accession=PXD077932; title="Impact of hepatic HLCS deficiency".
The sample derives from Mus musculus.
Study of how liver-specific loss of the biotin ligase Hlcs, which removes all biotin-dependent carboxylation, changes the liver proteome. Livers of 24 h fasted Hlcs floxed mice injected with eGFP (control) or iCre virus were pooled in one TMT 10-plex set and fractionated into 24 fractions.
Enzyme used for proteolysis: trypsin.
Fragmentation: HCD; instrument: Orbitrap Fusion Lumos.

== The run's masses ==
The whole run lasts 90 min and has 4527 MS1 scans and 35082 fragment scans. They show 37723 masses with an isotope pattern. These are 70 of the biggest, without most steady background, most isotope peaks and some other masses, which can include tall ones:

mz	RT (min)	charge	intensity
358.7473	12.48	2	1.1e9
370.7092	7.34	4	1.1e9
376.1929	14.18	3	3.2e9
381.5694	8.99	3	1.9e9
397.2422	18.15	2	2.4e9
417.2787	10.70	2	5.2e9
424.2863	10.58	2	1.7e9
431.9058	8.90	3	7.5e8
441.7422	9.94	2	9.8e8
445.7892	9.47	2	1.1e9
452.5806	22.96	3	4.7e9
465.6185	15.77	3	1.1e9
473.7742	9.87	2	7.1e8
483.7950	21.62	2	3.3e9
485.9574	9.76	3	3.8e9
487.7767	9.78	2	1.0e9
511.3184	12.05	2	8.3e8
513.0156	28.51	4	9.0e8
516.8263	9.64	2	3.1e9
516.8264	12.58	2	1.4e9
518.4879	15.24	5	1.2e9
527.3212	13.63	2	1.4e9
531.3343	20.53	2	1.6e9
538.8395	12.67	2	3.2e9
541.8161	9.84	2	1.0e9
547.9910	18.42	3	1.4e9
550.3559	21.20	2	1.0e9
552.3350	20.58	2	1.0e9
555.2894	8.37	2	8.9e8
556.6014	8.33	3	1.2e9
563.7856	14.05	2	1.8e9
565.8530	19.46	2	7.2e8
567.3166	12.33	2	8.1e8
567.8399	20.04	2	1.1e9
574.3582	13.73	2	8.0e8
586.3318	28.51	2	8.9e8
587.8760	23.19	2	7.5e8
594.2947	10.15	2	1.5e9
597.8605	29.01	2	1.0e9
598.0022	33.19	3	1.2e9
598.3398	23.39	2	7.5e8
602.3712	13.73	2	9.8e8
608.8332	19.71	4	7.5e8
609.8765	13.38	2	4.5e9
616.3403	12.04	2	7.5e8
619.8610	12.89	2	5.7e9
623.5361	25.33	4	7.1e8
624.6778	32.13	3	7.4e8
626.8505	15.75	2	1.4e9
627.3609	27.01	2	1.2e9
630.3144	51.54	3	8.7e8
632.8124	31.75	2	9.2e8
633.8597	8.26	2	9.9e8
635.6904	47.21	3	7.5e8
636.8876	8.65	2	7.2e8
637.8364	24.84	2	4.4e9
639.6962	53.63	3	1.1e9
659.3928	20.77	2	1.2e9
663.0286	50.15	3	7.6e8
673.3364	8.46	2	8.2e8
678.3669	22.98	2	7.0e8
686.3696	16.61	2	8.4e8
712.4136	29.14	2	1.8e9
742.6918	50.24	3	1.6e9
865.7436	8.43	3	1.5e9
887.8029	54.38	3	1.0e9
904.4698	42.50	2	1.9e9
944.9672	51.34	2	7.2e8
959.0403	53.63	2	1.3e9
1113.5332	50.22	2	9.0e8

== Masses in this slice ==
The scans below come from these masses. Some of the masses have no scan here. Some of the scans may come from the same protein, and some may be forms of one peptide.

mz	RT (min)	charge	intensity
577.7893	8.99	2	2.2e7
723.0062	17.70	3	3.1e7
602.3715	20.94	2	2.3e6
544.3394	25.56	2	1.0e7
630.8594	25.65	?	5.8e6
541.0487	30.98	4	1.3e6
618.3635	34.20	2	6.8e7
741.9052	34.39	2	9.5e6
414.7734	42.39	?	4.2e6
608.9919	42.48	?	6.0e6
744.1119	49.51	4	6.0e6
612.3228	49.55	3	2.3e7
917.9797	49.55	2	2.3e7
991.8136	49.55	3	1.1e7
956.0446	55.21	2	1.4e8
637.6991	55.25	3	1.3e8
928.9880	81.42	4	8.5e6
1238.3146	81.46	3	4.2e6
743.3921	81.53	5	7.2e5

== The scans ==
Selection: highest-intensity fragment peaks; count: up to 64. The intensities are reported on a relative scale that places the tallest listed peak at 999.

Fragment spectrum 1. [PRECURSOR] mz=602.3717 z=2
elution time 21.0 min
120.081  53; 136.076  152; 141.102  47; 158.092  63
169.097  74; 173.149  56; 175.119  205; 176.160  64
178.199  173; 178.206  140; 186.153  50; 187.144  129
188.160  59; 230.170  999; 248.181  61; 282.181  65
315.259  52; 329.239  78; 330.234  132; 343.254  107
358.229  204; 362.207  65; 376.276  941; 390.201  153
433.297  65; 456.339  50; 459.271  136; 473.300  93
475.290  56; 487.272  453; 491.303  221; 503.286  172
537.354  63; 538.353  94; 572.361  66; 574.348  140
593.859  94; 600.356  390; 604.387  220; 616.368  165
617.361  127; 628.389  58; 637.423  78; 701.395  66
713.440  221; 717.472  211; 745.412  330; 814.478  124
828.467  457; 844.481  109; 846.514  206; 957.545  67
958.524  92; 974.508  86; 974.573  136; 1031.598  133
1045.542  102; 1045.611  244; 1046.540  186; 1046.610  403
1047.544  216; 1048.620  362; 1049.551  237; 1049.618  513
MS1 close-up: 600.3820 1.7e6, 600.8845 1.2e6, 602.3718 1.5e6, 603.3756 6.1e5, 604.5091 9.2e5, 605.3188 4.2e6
Best hit: (tmt)-EAGLIDK(tmt)
Assignment confidence: very low
Interpreted peaks:
m/z 376.276: y1 +K(tmt)
m/z 491.303: y2 +D
m/z 604.387: y3 +I
m/z 717.472: y4 +L
m/z 487.272: b3 +(tmt)-EAG
m/z 600.356: b4 +L
m/z 713.440: b5 +I
m/z 828.467: b6 +D
m/z 572.361: a4
m/z 593.859: p-17^2
m/z 230.170: tag ion

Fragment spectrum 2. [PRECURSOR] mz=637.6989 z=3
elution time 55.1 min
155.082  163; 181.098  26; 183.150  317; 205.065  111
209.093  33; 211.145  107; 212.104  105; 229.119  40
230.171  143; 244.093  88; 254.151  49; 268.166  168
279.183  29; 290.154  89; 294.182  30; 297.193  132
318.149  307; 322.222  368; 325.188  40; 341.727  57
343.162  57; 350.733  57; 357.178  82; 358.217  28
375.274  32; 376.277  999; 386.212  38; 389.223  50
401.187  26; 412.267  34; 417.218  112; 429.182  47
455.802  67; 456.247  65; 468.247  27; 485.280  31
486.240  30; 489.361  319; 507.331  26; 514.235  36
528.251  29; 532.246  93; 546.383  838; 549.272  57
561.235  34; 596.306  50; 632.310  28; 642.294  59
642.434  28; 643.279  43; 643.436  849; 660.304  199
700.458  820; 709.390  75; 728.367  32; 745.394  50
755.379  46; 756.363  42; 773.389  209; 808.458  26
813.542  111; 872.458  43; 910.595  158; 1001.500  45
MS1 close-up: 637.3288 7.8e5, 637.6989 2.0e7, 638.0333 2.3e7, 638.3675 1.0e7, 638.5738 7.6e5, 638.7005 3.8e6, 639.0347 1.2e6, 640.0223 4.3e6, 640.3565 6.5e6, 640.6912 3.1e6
Best hit: M(ox)GLVDQLVEPLGPGIK(tmt)
Assignment confidence: very high
Source protein: Trifunctional enzyme subunit alpha, mitochondrial (Hadha, Q8BMS1)
Interpreted peaks:
m/z 376.277: y1 +K(tmt)
m/z 489.361: y2 +I
m/z 546.383: y3 +G
m/z 643.436: y4 +P
m/z 322.222: y4^2
m/z 700.458: y5 +G
m/z 350.733: y5^2
m/z 813.542: y6 +L
m/z 910.595: y7 +P
m/z 455.802: y7^2
m/z 205.065: b2 +M(ox)G
m/z 318.149: b3 +L
m/z 417.218: b4 +V
m/z 532.246: b5 +D
m/z 660.304: b6 +Q
m/z 773.389: b7 +L
m/z 872.458: b8 +V
m/z 1001.500: b9 +E
m/z 254.151: b3-64
m/z 468.247: b5-64
m/z 514.235: b5-18
m/z 596.306: b6-64
m/z 642.294: b6-18
m/z 643.279: b6-17
m/z 709.390: b7-64
m/z 755.379: b7-18
m/z 756.363: b7-17
m/z 808.458: b8-64
m/z 290.154: a3
m/z 389.223: a4
m/z 632.310: a6
m/z 745.394: a7
m/z 155.082: internal GP
m/z 183.150: internal PL-28
m/z 211.145: internal PL
m/z 212.104: internal GPG
m/z 229.119: internal VE
m/z 244.093: internal DQ
m/z 268.166: internal PLG
m/z 325.188: internal LGPG
m/z 343.162: internal VDQ
m/z 357.178: internal DQL
m/z 456.247: internal LVDQ
m/z 230.171: tag ion

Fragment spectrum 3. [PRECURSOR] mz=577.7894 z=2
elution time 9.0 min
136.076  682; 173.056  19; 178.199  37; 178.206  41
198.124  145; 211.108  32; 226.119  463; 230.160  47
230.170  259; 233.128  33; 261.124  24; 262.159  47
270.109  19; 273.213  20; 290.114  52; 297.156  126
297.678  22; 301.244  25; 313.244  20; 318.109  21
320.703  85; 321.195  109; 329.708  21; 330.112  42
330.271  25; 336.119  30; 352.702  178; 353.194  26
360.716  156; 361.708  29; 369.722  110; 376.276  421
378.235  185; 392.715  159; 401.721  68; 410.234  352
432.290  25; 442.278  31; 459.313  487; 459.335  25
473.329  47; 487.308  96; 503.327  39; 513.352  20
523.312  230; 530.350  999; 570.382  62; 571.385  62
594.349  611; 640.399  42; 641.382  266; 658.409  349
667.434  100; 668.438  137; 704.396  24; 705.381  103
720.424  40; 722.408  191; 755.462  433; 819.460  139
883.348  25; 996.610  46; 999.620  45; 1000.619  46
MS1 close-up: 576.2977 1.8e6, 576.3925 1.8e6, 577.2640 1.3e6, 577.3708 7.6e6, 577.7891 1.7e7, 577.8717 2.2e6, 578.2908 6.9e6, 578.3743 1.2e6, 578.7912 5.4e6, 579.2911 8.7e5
Best hit: GDYPQAM(ox)K(tmt)
Assignment confidence: very high
Source protein: Stress-induced-phosphoprotein 1 (Stip1, Q60864)
Interpreted peaks:
m/z 376.276: y1 +K(tmt)
m/z 523.312: y2 +M(ox)
m/z 594.349: y3 +A
m/z 722.408: y4 +Q
m/z 361.708: y4^2
m/z 819.460: y5 +P
m/z 410.234: y5^2
m/z 173.056: b2 +GD
m/z 336.119: b3 +Y
m/z 459.313: y2-64
m/z 530.350: y3-64
m/z 658.409: y4-64
m/z 704.396: y4-18
m/z 705.381: y4-17
m/z 329.708: y4-64^2
m/z 353.194: y4-17^2
m/z 755.462: y5-64
m/z 378.235: y5-64^2
m/z 401.721: y5-17^2
m/z 318.109: b3-18
m/z 297.156: internal PQA
m/z 136.076: imm. Y
m/z 230.170: tag ion

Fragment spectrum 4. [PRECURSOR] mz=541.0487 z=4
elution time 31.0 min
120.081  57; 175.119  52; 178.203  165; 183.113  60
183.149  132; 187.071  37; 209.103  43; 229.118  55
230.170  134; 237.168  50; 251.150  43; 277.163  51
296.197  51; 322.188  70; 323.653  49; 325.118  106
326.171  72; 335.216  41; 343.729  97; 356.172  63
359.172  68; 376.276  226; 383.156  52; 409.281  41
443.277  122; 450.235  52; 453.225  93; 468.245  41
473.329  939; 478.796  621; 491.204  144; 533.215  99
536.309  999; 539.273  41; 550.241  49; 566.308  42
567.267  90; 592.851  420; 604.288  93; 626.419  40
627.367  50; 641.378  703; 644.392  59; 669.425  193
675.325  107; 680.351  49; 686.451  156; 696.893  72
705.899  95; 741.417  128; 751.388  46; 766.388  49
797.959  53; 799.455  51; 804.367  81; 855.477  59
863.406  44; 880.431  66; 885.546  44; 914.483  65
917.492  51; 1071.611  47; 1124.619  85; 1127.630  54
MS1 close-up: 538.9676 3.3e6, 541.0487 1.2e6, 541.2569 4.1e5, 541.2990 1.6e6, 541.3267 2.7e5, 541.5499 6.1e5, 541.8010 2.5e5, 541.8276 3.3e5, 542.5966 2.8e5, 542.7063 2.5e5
Best hit: NPFAHLAEPLDAAQPGK(tmt)R
Assignment confidence: very high
Source protein: Cytoplasmic aconitate hydratase (Aco1, P28271)
Interpreted peaks:
m/z 175.119: y1 +R
m/z 686.451: y4 +PGK(tmt)
m/z 343.729: y4^2
m/z 885.546: y6 +AQ
m/z 443.277: y6^2
m/z 478.796: y7^2 +A
m/z 1071.611: y8 +D
m/z 536.309: y8^2
m/z 592.851: y9^2 +L
m/z 641.378: y10^2 +P
m/z 705.899: y11^2 +E
m/z 741.417: y12^2 +A
m/z 797.959: y13^2 +L
m/z 359.172: b3 +NPF
m/z 567.267: b5 +AH
m/z 680.351: b6 +L
m/z 751.388: b7 +A
m/z 880.431: b8 +E
m/z 669.425: y4-17
m/z 335.216: y4-17^2
m/z 696.893: y11-18^2
m/z 550.241: b5-17
m/z 863.406: b8-17
m/z 539.273: a5
m/z 187.071: internal DA
m/z 209.103: internal AH
m/z 229.118: internal LD
m/z 251.150: internal HL
m/z 322.188: internal AHL
m/z 326.171: internal PLD
m/z 356.172: internal FAH
m/z 453.225: internal PFAH
m/z 468.245: internal PLDAA
m/z 566.308: internal PFAHL
m/z 120.081: imm. F
m/z 230.170: tag ion

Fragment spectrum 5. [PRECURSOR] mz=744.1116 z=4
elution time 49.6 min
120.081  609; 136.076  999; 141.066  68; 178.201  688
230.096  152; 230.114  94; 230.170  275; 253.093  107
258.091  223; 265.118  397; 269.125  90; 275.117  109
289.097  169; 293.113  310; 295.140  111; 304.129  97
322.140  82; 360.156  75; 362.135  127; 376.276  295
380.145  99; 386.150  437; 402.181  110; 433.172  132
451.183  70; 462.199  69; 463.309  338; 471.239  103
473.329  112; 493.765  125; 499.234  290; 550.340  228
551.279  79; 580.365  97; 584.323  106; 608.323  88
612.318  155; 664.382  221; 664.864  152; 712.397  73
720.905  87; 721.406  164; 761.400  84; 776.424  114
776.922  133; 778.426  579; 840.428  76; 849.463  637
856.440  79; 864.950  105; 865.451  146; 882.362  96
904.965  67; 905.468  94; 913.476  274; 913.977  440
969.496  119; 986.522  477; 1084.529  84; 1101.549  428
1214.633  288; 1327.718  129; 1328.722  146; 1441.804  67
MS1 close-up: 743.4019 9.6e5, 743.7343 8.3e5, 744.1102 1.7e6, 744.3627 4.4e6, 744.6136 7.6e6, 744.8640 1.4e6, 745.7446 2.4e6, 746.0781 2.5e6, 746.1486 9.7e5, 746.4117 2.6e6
Best hit: YESAYGTQFTPC(cam)QLLLDHANNSSK(tmt)
Assignment confidence: very high
Source protein: Trifunctional enzyme subunit alpha, mitochondrial (Hadha, Q8BMS1)
Interpreted peaks:
m/z 376.276: y1 +K(tmt)
m/z 463.309: y2 +S
m/z 550.340: y3 +S
m/z 664.382: y4 +N
m/z 778.426: y5 +N
m/z 849.463: y6 +A
m/z 986.522: y7 +H
m/z 493.765: y7^2
m/z 1101.549: y8 +D
m/z 551.279: y8^2
m/z 1214.633: y9 +L
m/z 1327.718: y10 +L
m/z 720.905: y11^2 +L
m/z 864.950: y13^2 +C(cam)Q
m/z 913.476: y14^2 +P
m/z 293.113: b2 +YE
m/z 380.145: b3 +S
m/z 451.183: b4 +A
m/z 761.400: y5-17
m/z 969.496: y7-17
m/z 1084.529: y8-17
m/z 712.397: y11-17^2
m/z 776.424: y12-17^2
m/z 856.440: y13-17^2
m/z 904.965: y14-17^2
m/z 362.135: b3-18
m/z 433.172: b4-18
m/z 882.362: b8-18
m/z 265.118: a2
m/z 230.096: internal PC(cam)-28
m/z 230.114: internal TQ
m/z 253.093: internal DH
m/z 258.091: internal PC(cam)
m/z 289.097: internal C(cam)Q
m/z 304.129: internal SAY-18
m/z 322.140: internal SAY
m/z 386.150: internal PC(cam)Q
m/z 402.181: internal C(cam)QL
m/z 499.234: internal PC(cam)QL
m/z 612.318: internal PC(cam)QLL
m/z 120.081: imm. F
m/z 136.076: imm. Y
m/z 230.170: tag ion
m/z 776.922: y12-17^2 M+1
m/z 865.451: y13^2 M+1
m/z 905.468: y14-17^2 M+1
m/z 913.977: y14^2 M+1
m/z 1328.722: y10 M+1

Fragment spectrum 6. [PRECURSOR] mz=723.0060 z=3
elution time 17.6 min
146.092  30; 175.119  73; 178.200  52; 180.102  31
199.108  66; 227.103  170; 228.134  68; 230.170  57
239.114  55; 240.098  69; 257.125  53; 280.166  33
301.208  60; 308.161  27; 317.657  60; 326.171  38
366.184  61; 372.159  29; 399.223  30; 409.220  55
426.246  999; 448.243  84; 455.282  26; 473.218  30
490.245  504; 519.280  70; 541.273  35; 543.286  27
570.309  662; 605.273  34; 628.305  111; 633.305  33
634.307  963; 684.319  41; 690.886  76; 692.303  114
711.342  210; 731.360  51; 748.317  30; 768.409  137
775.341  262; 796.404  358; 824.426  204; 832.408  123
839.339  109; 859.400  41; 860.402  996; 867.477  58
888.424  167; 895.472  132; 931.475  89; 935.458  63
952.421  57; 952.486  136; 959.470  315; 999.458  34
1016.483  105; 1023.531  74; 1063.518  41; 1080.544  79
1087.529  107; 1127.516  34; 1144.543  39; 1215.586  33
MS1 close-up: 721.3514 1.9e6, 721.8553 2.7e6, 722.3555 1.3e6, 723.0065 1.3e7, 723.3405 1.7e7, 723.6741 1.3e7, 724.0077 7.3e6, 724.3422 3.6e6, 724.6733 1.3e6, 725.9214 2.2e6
Best hit: (tmt)-AM(ox)ADPEVQQIM(diox)SDPAMR
Assignment confidence: low
Other possibilities: (tmt)-AM(ox)ADPEVQQIMSDPAM(diox)R (very low)
The doubt is over which residue is modified.
Source protein: Stress-induced-phosphoprotein 1 (Stip1, Q60864)
Interpreted peaks, taking the likeliest candidate:
m/z 175.119: y1 +R
m/z 839.339: y7
m/z 952.421: y8 +I
m/z 301.208: b1 +(tmt)-A
m/z 448.243: b2 +M(ox)
m/z 519.280: b3 +A
m/z 634.307: b4 +D
m/z 731.360: b5 +P
m/z 860.402: b6 +E
m/z 959.470: b7 +V
m/z 1087.529: b8 +Q
m/z 1215.586: b9 +Q
m/z 455.282: b3-64
m/z 570.309: b4-64
m/z 796.404: b6-64
m/z 895.472: b7-64
m/z 1023.531: b8-64
m/z 832.408: a6
m/z 931.475: a7
m/z 308.161: internal PEV-18
m/z 326.171: internal PEV
m/z 230.170: tag ion

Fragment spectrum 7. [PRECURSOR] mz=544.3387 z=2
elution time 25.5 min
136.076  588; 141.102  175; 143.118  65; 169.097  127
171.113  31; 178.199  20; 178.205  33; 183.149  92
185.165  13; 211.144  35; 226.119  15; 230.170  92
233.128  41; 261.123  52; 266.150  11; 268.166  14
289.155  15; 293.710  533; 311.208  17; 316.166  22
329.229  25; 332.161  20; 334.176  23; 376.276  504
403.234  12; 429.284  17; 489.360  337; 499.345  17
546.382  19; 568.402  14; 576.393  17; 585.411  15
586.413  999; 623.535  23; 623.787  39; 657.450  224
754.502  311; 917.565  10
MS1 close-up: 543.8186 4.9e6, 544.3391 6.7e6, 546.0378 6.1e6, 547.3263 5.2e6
Best hit: GLYPAPLK(tmt)
Assignment confidence: very high
Source protein: Trifunctional enzyme subunit alpha, mitochondrial (Hadha, Q8BMS1)
Interpreted peaks:
m/z 376.276: y1 +K(tmt)
m/z 489.360: y2 +L
m/z 586.413: y3 +P
m/z 657.450: y4 +A
m/z 329.229: y4^2
m/z 754.502: y5 +P
m/z 917.565: y6 +Y
m/z 171.113: b2 +GL
m/z 334.176: b3 +Y
m/z 568.402: y3-18
m/z 316.166: b3-18
m/z 143.118: a2
m/z 141.102: internal PA-28
m/z 169.097: internal PA
m/z 183.149: internal PL-28
m/z 211.144: internal PL
m/z 233.128: internal YP-28
m/z 261.123: internal YP
m/z 266.150: internal PAP
m/z 332.161: internal YPA
m/z 136.076: imm. Y
m/z 230.170: tag ion

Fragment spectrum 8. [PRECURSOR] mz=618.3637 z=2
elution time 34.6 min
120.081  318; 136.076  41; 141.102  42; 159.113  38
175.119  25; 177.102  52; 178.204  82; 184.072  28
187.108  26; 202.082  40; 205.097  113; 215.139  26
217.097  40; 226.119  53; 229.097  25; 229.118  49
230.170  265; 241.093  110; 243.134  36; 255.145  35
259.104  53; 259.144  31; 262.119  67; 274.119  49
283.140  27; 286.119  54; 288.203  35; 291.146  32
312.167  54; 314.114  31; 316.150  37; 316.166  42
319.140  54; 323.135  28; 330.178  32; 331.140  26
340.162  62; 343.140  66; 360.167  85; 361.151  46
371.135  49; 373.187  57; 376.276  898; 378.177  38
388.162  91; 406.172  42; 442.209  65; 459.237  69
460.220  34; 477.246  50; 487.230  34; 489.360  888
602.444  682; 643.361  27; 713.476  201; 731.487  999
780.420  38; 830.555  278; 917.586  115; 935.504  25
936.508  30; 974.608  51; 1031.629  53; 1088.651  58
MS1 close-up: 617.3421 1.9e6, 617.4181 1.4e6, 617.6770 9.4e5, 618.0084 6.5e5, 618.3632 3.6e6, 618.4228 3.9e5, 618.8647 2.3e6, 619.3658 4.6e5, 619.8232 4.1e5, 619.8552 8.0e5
Best hit: FGGGSVELLK(tmt)
Assignment confidence: very high
Source protein: Trifunctional enzyme subunit alpha, mitochondrial (Hadha, Q8BMS1)
Interpreted peaks:
m/z 376.276: y1 +K(tmt)
m/z 489.360: y2 +L
m/z 602.444: y3 +L
m/z 731.487: y4 +E
m/z 830.555: y5 +V
m/z 917.586: y6 +S
m/z 974.608: y7 +G
m/z 1031.629: y8 +G
m/z 1088.651: y9 +G
m/z 205.097: b2 +FG
m/z 262.119: b3 +G
m/z 319.140: b4 +G
m/z 406.172: b5 +S
m/z 713.476: y4-18
m/z 388.162: b5-18
m/z 487.230: b6-18
m/z 177.102: a2
m/z 291.146: a4
m/z 378.177: a5
m/z 159.113: internal SV-28
m/z 184.072: internal GGS-18
m/z 187.108: internal SV
m/z 202.082: internal GGS
m/z 215.139: internal EL-28
m/z 229.118: internal VE
m/z 243.134: internal EL
m/z 259.104: internal GGGS
m/z 316.150: internal SVE
m/z 120.081: imm. F
m/z 230.170: tag ion

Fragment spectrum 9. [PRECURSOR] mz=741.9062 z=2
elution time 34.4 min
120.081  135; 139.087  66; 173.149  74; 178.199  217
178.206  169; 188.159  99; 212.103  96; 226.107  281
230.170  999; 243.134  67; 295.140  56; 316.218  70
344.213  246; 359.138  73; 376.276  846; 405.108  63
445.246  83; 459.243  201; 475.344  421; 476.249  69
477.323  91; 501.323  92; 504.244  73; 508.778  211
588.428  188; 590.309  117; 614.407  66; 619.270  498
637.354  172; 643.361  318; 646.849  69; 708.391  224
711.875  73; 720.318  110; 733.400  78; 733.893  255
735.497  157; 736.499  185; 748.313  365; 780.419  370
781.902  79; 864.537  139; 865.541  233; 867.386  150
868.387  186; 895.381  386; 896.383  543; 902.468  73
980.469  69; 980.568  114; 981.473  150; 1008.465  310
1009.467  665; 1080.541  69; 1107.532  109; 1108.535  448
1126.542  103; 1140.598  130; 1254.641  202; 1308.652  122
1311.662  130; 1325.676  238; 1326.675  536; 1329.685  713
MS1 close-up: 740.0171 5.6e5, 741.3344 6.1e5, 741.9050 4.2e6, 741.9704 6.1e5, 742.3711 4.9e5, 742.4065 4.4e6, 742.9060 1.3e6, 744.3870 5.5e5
Best hit: (tmt)-NC(cam)DEFLVK(tmt)
Assignment confidence: very high
Source protein: Cytoplasmic aconitate hydratase (Aco1, P28271)
Interpreted peaks:
m/z 376.276: y1 +K(tmt)
m/z 475.344: y2 +V
m/z 588.428: y3 +L
m/z 735.497: y4 +F
m/z 864.537: y5 +E
m/z 344.213: b1 +(tmt)-N
m/z 504.244: b2 +C(cam)
m/z 619.270: b3 +D
m/z 748.313: b4 +E
m/z 895.381: b5 +F
m/z 1008.465: b6 +L
m/z 1107.532: b7 +V
m/z 316.218: a1
m/z 476.249: a2
m/z 720.318: a4
m/z 867.386: a5
m/z 980.469: a6
m/z 405.108: internal C(cam)DE
m/z 120.081: imm. F
m/z 230.170: tag ion

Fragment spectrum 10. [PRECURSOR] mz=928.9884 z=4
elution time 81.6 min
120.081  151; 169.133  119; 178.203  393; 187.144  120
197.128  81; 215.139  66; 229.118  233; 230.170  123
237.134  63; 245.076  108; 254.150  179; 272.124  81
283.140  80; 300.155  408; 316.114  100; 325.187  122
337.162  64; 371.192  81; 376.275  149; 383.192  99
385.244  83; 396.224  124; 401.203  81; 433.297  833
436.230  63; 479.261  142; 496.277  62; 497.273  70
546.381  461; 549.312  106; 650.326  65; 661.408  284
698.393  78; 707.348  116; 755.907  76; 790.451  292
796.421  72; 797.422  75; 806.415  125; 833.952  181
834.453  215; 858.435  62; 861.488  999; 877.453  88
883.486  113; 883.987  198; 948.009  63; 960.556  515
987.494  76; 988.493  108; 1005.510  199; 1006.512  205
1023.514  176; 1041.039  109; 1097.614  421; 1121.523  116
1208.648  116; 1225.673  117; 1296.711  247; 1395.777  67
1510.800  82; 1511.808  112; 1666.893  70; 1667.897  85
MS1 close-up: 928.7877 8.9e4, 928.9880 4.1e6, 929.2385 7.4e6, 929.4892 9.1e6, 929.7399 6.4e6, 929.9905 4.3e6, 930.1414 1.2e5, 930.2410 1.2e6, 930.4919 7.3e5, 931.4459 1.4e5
Best hit: LDALTTGFGFPVGAATLADEVGVDVAQHVAEDLGK(tmt)
Assignment confidence: very high
Source protein: Trifunctional enzyme subunit alpha, mitochondrial (Hadha, Q8BMS1)
Interpreted peaks:
m/z 376.275: y1 +K(tmt)
m/z 433.297: y2 +G
m/z 546.381: y3 +L
m/z 661.408: y4 +D
m/z 790.451: y5 +E
m/z 861.488: y6 +A
m/z 960.556: y7 +V
m/z 1097.614: y8 +H
m/z 549.312: y8^2
m/z 1225.673: y9 +Q
m/z 1296.711: y10 +A
m/z 1395.777: y11 +V
m/z 698.393: y11^2
m/z 1510.800: y12 +D
m/z 755.907: y12^2
m/z 1666.893: y14 +GV
m/z 833.952: y14^2
m/z 883.486: y15^2 +V
m/z 948.009: y16^2 +E
m/z 1041.039: y18^2 +AD
m/z 229.118: b2 +LD
m/z 300.155: b3 +A
m/z 1023.514: b10
m/z 1208.648: y9-17
m/z 496.277: b5-18
m/z 858.435: b9-18
m/z 169.133: internal PV-28
m/z 187.144: internal LT-28
m/z 197.128: internal PV
m/z 215.139: internal LT
m/z 237.134: internal HV
m/z 245.076: internal DE
m/z 254.150: internal PVG
m/z 272.124: internal GVD
m/z 316.114: internal ADE
m/z 325.187: internal PVGA
m/z 337.162: internal AQH
m/z 371.192: internal VGVD
m/z 396.224: internal PVGAA
m/z 401.203: internal DALT
m/z 436.230: internal VAQH
m/z 497.273: internal PVGAAT
m/z 120.081: imm. F
m/z 230.170: tag ion
m/z 834.453: y14^2 M+1
m/z 883.987: y15^2 M+1
m/z 1511.808: y12 M+1
m/z 1667.897: y14 M+1

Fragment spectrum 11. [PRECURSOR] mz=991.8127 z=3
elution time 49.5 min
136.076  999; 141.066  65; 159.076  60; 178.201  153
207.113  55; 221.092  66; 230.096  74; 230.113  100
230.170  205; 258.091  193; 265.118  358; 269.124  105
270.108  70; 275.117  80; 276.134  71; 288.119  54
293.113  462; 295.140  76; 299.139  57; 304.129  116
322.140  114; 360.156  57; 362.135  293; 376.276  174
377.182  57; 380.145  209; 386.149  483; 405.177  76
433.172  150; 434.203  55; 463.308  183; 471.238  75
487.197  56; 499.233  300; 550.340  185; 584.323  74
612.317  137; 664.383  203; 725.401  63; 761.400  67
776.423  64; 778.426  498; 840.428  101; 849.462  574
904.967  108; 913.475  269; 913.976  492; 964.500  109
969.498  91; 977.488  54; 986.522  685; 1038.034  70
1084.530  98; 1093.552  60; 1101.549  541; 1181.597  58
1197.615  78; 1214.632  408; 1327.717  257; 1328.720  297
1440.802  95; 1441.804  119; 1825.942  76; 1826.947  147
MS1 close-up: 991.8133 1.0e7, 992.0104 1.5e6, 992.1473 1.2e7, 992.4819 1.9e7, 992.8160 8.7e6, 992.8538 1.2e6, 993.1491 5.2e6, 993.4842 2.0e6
Same neutral mass as scan 5, in a different charge state and at about the same time. Recurring here: scan 5's y4, y5, y6, y7, y8, y9, y10 and y14^2.
Best hit: YESAYGTQFTPC(cam)QLLLDHANNSSK(tmt)
Assignment confidence: very high
Source protein: Trifunctional enzyme subunit alpha, mitochondrial (Hadha, Q8BMS1)
Interpreted peaks:
m/z 376.276: y1 +K(tmt)
m/z 463.308: y2 +S
m/z 550.340: y3 +S
m/z 664.383: y4 +N
m/z 778.426: y5 +N
m/z 849.462: y6 +A
m/z 986.522: y7 +H
m/z 1101.549: y8 +D
m/z 1214.632: y9 +L
m/z 1327.717: y10 +L
m/z 1440.802: y11 +L
m/z 1825.942: y14 +PC(cam)Q
m/z 913.475: y14^2
m/z 293.113: b2 +YE
m/z 380.145: b3 +S
m/z 761.400: y5-17
m/z 969.498: y7-17
m/z 1084.530: y8-17
m/z 1197.615: y9-17
m/z 776.423: y12-17^2
m/z 904.967: y14-17^2
m/z 362.135: b3-18
m/z 433.172: b4-18
m/z 265.118: a2
m/z 141.066: internal SA-18
m/z 159.076: internal SA
m/z 221.092: internal YG
m/z 230.096: internal PC(cam)-28
m/z 230.113: internal TQ
m/z 258.091: internal PC(cam)
m/z 270.108: internal ESA-18
m/z 276.134: internal QF
m/z 288.119: internal ESA
m/z 304.129: internal SAY-18
m/z 322.140: internal SAY
m/z 377.182: internal TQF
m/z 386.149: internal PC(cam)Q
m/z 434.203: internal GTQF
m/z 487.197: internal TPC(cam)Q
m/z 499.233: internal PC(cam)QL
m/z 612.317: internal PC(cam)QLL
m/z 725.401: internal PC(cam)QLLL
m/z 136.076: imm. Y
m/z 230.170: tag ion
m/z 913.976: y14^2 M+1
m/z 1328.720: y10 M+1
m/z 1441.804: y11 M+1
m/z 1826.947: y14 M+1

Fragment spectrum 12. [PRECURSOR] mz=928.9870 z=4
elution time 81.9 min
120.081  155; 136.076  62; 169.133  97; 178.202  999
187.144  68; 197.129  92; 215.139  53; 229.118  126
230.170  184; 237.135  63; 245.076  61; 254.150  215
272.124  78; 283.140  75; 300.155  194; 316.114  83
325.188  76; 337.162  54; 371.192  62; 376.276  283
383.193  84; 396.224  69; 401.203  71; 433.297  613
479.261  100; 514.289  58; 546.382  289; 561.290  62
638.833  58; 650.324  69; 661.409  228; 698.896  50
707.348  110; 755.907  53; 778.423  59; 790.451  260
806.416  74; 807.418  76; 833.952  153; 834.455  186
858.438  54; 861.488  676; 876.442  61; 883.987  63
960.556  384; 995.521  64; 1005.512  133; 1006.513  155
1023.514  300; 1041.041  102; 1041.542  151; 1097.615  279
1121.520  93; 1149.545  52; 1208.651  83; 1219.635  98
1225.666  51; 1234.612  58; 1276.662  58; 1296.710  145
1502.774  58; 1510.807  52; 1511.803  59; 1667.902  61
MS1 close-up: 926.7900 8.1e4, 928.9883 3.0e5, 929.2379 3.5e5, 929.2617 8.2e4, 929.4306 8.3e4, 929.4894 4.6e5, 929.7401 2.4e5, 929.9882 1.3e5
The same precursor as scan 10 and at about the same time. Recurring here: that scan's y7, y8, y9, y10, y12, y12^2, y14^2 and y18^2.
Best hit: LDALTTGFGFPVGAATLADEVGVDVAQHVAEDLGK(tmt)
Assignment confidence: very high
Source protein: Trifunctional enzyme subunit alpha, mitochondrial (Hadha, Q8BMS1)
Interpreted peaks:
m/z 376.276: y1 +K(tmt)
m/z 433.297: y2 +G
m/z 546.382: y3 +L
m/z 661.409: y4 +D
m/z 790.451: y5 +E
m/z 861.488: y6 +A
m/z 960.556: y7 +V
m/z 1097.615: y8 +H
m/z 1225.666: y9 +Q
m/z 1296.710: y10 +A
m/z 1510.807: y12 +DV
m/z 755.907: y12^2
m/z 833.952: y14^2 +GV
m/z 1005.512: y17^2 +DEV
m/z 1041.041: y18^2 +A
m/z 229.118: b2 +LD
m/z 300.155: b3 +A
m/z 514.289: b5 +LT
m/z 876.442: b9
m/z 1023.514: b10 +F
m/z 1219.635: b12 +PV
m/z 1276.662: b13 +G
m/z 1208.651: y9-17
m/z 858.438: b9-18
m/z 995.521: a10
m/z 169.133: internal PV-28
m/z 187.144: internal LT-28
m/z 197.129: internal PV
m/z 215.139: internal LT
m/z 237.135: internal HV
m/z 245.076: internal DE
m/z 254.150: internal PVG
m/z 272.124: internal GVD
m/z 316.114: internal ADE
m/z 325.188: internal PVGA
m/z 337.162: internal AQH
m/z 371.192: internal VGVD
m/z 396.224: internal PVGAA
m/z 401.203: internal DALT
m/z 120.081: imm. F
m/z 230.170: tag ion
m/z 834.455: y14^2 M+1
m/z 1041.542: y18^2 M+1
m/z 1511.803: y12 M+1

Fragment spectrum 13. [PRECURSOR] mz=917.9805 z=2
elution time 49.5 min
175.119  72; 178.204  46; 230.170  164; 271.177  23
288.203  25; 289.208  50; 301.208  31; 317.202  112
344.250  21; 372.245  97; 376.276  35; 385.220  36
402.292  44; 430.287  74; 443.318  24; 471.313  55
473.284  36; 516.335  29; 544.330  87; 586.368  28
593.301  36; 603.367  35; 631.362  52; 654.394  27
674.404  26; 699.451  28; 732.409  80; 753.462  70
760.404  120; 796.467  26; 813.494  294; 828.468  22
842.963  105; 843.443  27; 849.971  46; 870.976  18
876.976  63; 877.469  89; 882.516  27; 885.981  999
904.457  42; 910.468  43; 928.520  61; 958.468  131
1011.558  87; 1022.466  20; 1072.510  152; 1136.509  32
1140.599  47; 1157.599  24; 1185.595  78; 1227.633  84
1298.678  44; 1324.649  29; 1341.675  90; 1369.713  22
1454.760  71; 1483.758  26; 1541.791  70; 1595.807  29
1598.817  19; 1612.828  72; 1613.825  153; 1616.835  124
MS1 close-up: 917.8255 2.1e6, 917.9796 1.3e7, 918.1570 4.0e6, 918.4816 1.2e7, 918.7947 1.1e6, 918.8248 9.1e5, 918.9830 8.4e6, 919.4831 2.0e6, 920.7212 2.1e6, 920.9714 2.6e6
Best hit: (tmt)-SLNSEM(ox)DNILANLR
Assignment confidence: very high
Source protein: Trifunctional enzyme subunit alpha, mitochondrial (Hadha, Q8BMS1)
Interpreted peaks:
m/z 175.119: y1 +R
m/z 288.203: y2 +L
m/z 473.284: y4 +AN
m/z 586.368: y5 +L
m/z 699.451: y6 +I
m/z 813.494: y7 +N
m/z 928.520: y8 +D
m/z 317.202: b1 +(tmt)-S
m/z 430.287: b2 +L
m/z 544.330: b3 +N
m/z 631.362: b4 +S
m/z 760.404: b5 +E
m/z 1022.466: b7 +M(ox)D
m/z 1136.509: b8 +N
m/z 271.177: y2-17
m/z 385.220: y3-17
m/z 796.467: y7-17
m/z 1011.558: y9-64
m/z 1140.599: y10-64
m/z 1227.633: y11-64
m/z 1341.675: y12-64
m/z 1454.760: y13-64
m/z 843.443: b6-64
m/z 958.468: b7-64
m/z 1072.510: b8-64
m/z 1185.595: b9-64
m/z 1298.678: b10-64
m/z 1369.713: b11-64
m/z 1483.758: b12-64
m/z 289.208: a1
m/z 402.292: a2
m/z 516.335: a3
m/z 603.367: a4
m/z 732.409: a5
m/z 885.981: p-64^2
m/z 230.170: tag ion

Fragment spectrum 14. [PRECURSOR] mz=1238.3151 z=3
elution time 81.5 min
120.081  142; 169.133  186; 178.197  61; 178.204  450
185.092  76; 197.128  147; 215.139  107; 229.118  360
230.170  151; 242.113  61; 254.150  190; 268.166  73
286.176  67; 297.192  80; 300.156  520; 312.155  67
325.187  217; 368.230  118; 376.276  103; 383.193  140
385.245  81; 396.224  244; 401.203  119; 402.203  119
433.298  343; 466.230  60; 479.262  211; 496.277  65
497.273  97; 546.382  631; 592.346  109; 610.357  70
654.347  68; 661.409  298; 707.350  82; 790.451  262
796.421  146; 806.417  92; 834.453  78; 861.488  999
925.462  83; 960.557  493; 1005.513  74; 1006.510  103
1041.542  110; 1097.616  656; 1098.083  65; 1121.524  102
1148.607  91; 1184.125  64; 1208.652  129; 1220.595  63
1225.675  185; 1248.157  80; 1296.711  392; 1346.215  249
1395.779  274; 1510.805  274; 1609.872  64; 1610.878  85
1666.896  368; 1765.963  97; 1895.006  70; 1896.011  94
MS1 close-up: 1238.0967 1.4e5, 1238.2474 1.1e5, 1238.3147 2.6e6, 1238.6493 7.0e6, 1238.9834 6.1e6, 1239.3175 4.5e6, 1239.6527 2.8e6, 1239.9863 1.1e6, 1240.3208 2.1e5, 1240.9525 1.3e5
The same neutral mass as scan 10, in a different charge state and at about the same time. The peaks in common include scan 10's y6, y7, y8, y9, y10, y11, y12 and y14.
Best hit: LDALTTGFGFPVGAATLADEVGVDVAQHVAEDLGK(tmt)
Assignment confidence: high
Source protein: Trifunctional enzyme subunit alpha, mitochondrial (Hadha, Q8BMS1)
Interpreted peaks:
m/z 376.276: y1 +K(tmt)
m/z 433.298: y2 +G
m/z 546.382: y3 +L
m/z 661.409: y4 +D
m/z 790.451: y5 +E
m/z 861.488: y6 +A
m/z 960.557: y7 +V
m/z 1097.616: y8 +H
m/z 1225.675: y9 +Q
m/z 1296.711: y10 +A
m/z 1395.779: y11 +V
m/z 1510.805: y12 +D
m/z 1609.872: y13 +V
m/z 1666.896: y14 +G
m/z 1765.963: y15 +V
m/z 1895.006: y16 +E
m/z 1005.513: y17^2 +D
m/z 229.118: b2 +LD
m/z 300.156: b3 +A
m/z 1208.652: y9-17
m/z 496.277: b5-18
m/z 654.347: b7-18
m/z 169.133: internal PV-28
m/z 197.128: internal PV
m/z 215.139: internal LT
m/z 254.150: internal PVG
m/z 268.166: internal ALT-18
m/z 286.176: internal ALT
m/z 325.187: internal PVGA
m/z 396.224: internal PVGAA
m/z 401.203: internal DALT
m/z 497.273: internal PVGAAT
m/z 120.081: imm. F
m/z 230.170: tag ion
m/z 1610.878: y13 M+1
m/z 1896.011: y16 M+1

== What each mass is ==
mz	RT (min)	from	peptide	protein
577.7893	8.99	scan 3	GDYPQAM(ox)K(tmt)	Stip1
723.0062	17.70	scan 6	(tmt)-AM(ox)ADPEVQQIM(diox)SDPAMR (site uncertain)	Stip1
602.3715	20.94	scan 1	(tmt)-EAGLIDK(tmt) (only a guess)	-
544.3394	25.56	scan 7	GLYPAPLK(tmt)	Hadha
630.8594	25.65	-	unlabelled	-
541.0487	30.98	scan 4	NPFAHLAEPLDAAQPGK(tmt)R	Aco1
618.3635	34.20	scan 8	FGGGSVELLK(tmt)	Hadha
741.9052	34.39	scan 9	(tmt)-NC(cam)DEFLVK(tmt)	Aco1
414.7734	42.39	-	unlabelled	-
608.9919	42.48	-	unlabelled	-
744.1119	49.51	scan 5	YESAYGTQFTPC(cam)QLLLDHANNSSK(tmt)	Hadha
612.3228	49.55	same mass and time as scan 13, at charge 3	(tmt)-SLNSEM(ox)DNILANLR	Hadha
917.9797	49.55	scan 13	(tmt)-SLNSEM(ox)DNILANLR	Hadha
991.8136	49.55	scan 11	YESAYGTQFTPC(cam)QLLLDHANNSSK(tmt)	Hadha
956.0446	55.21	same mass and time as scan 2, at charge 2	M(ox)GLVDQLVEPLGPGIK(tmt)	Hadha
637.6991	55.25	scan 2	M(ox)GLVDQLVEPLGPGIK(tmt)	Hadha
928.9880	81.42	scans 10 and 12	LDALTTGFGFPVGAATLADEVGVDVAQHVAEDLGK(tmt)	Hadha
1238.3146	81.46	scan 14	LDALTTGFGFPVGAATLADEVGVDVAQHVAEDLGK(tmt)	Hadha
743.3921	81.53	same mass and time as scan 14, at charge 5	LDALTTGFGFPVGAATLADEVGVDVAQHVAEDLGK(tmt)	Hadha

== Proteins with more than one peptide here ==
- Scans 2, 5, 7, 8, 10, 11, 12, 13 and 14: 6 peptides of Trifunctional enzyme subunit alpha, mitochondrial (Hadha, Q8BMS1). These scans cover residues 215-230, 296-303, 571-605, 611-620, 647-660 and 736-759 of its 763 residues.
- Scans 3 and 6: 2 peptides of Stress-induced-phosphoprotein 1 (Stip1, Q60864). These scans cover residues 374-381 and 489-505 of its 543 residues.
- Scans 4 and 9: 2 peptides of Cytoplasmic aconitate hydratase (Aco1, P28271). These scans cover residues 3-20 and 49-56 of its 889 residues.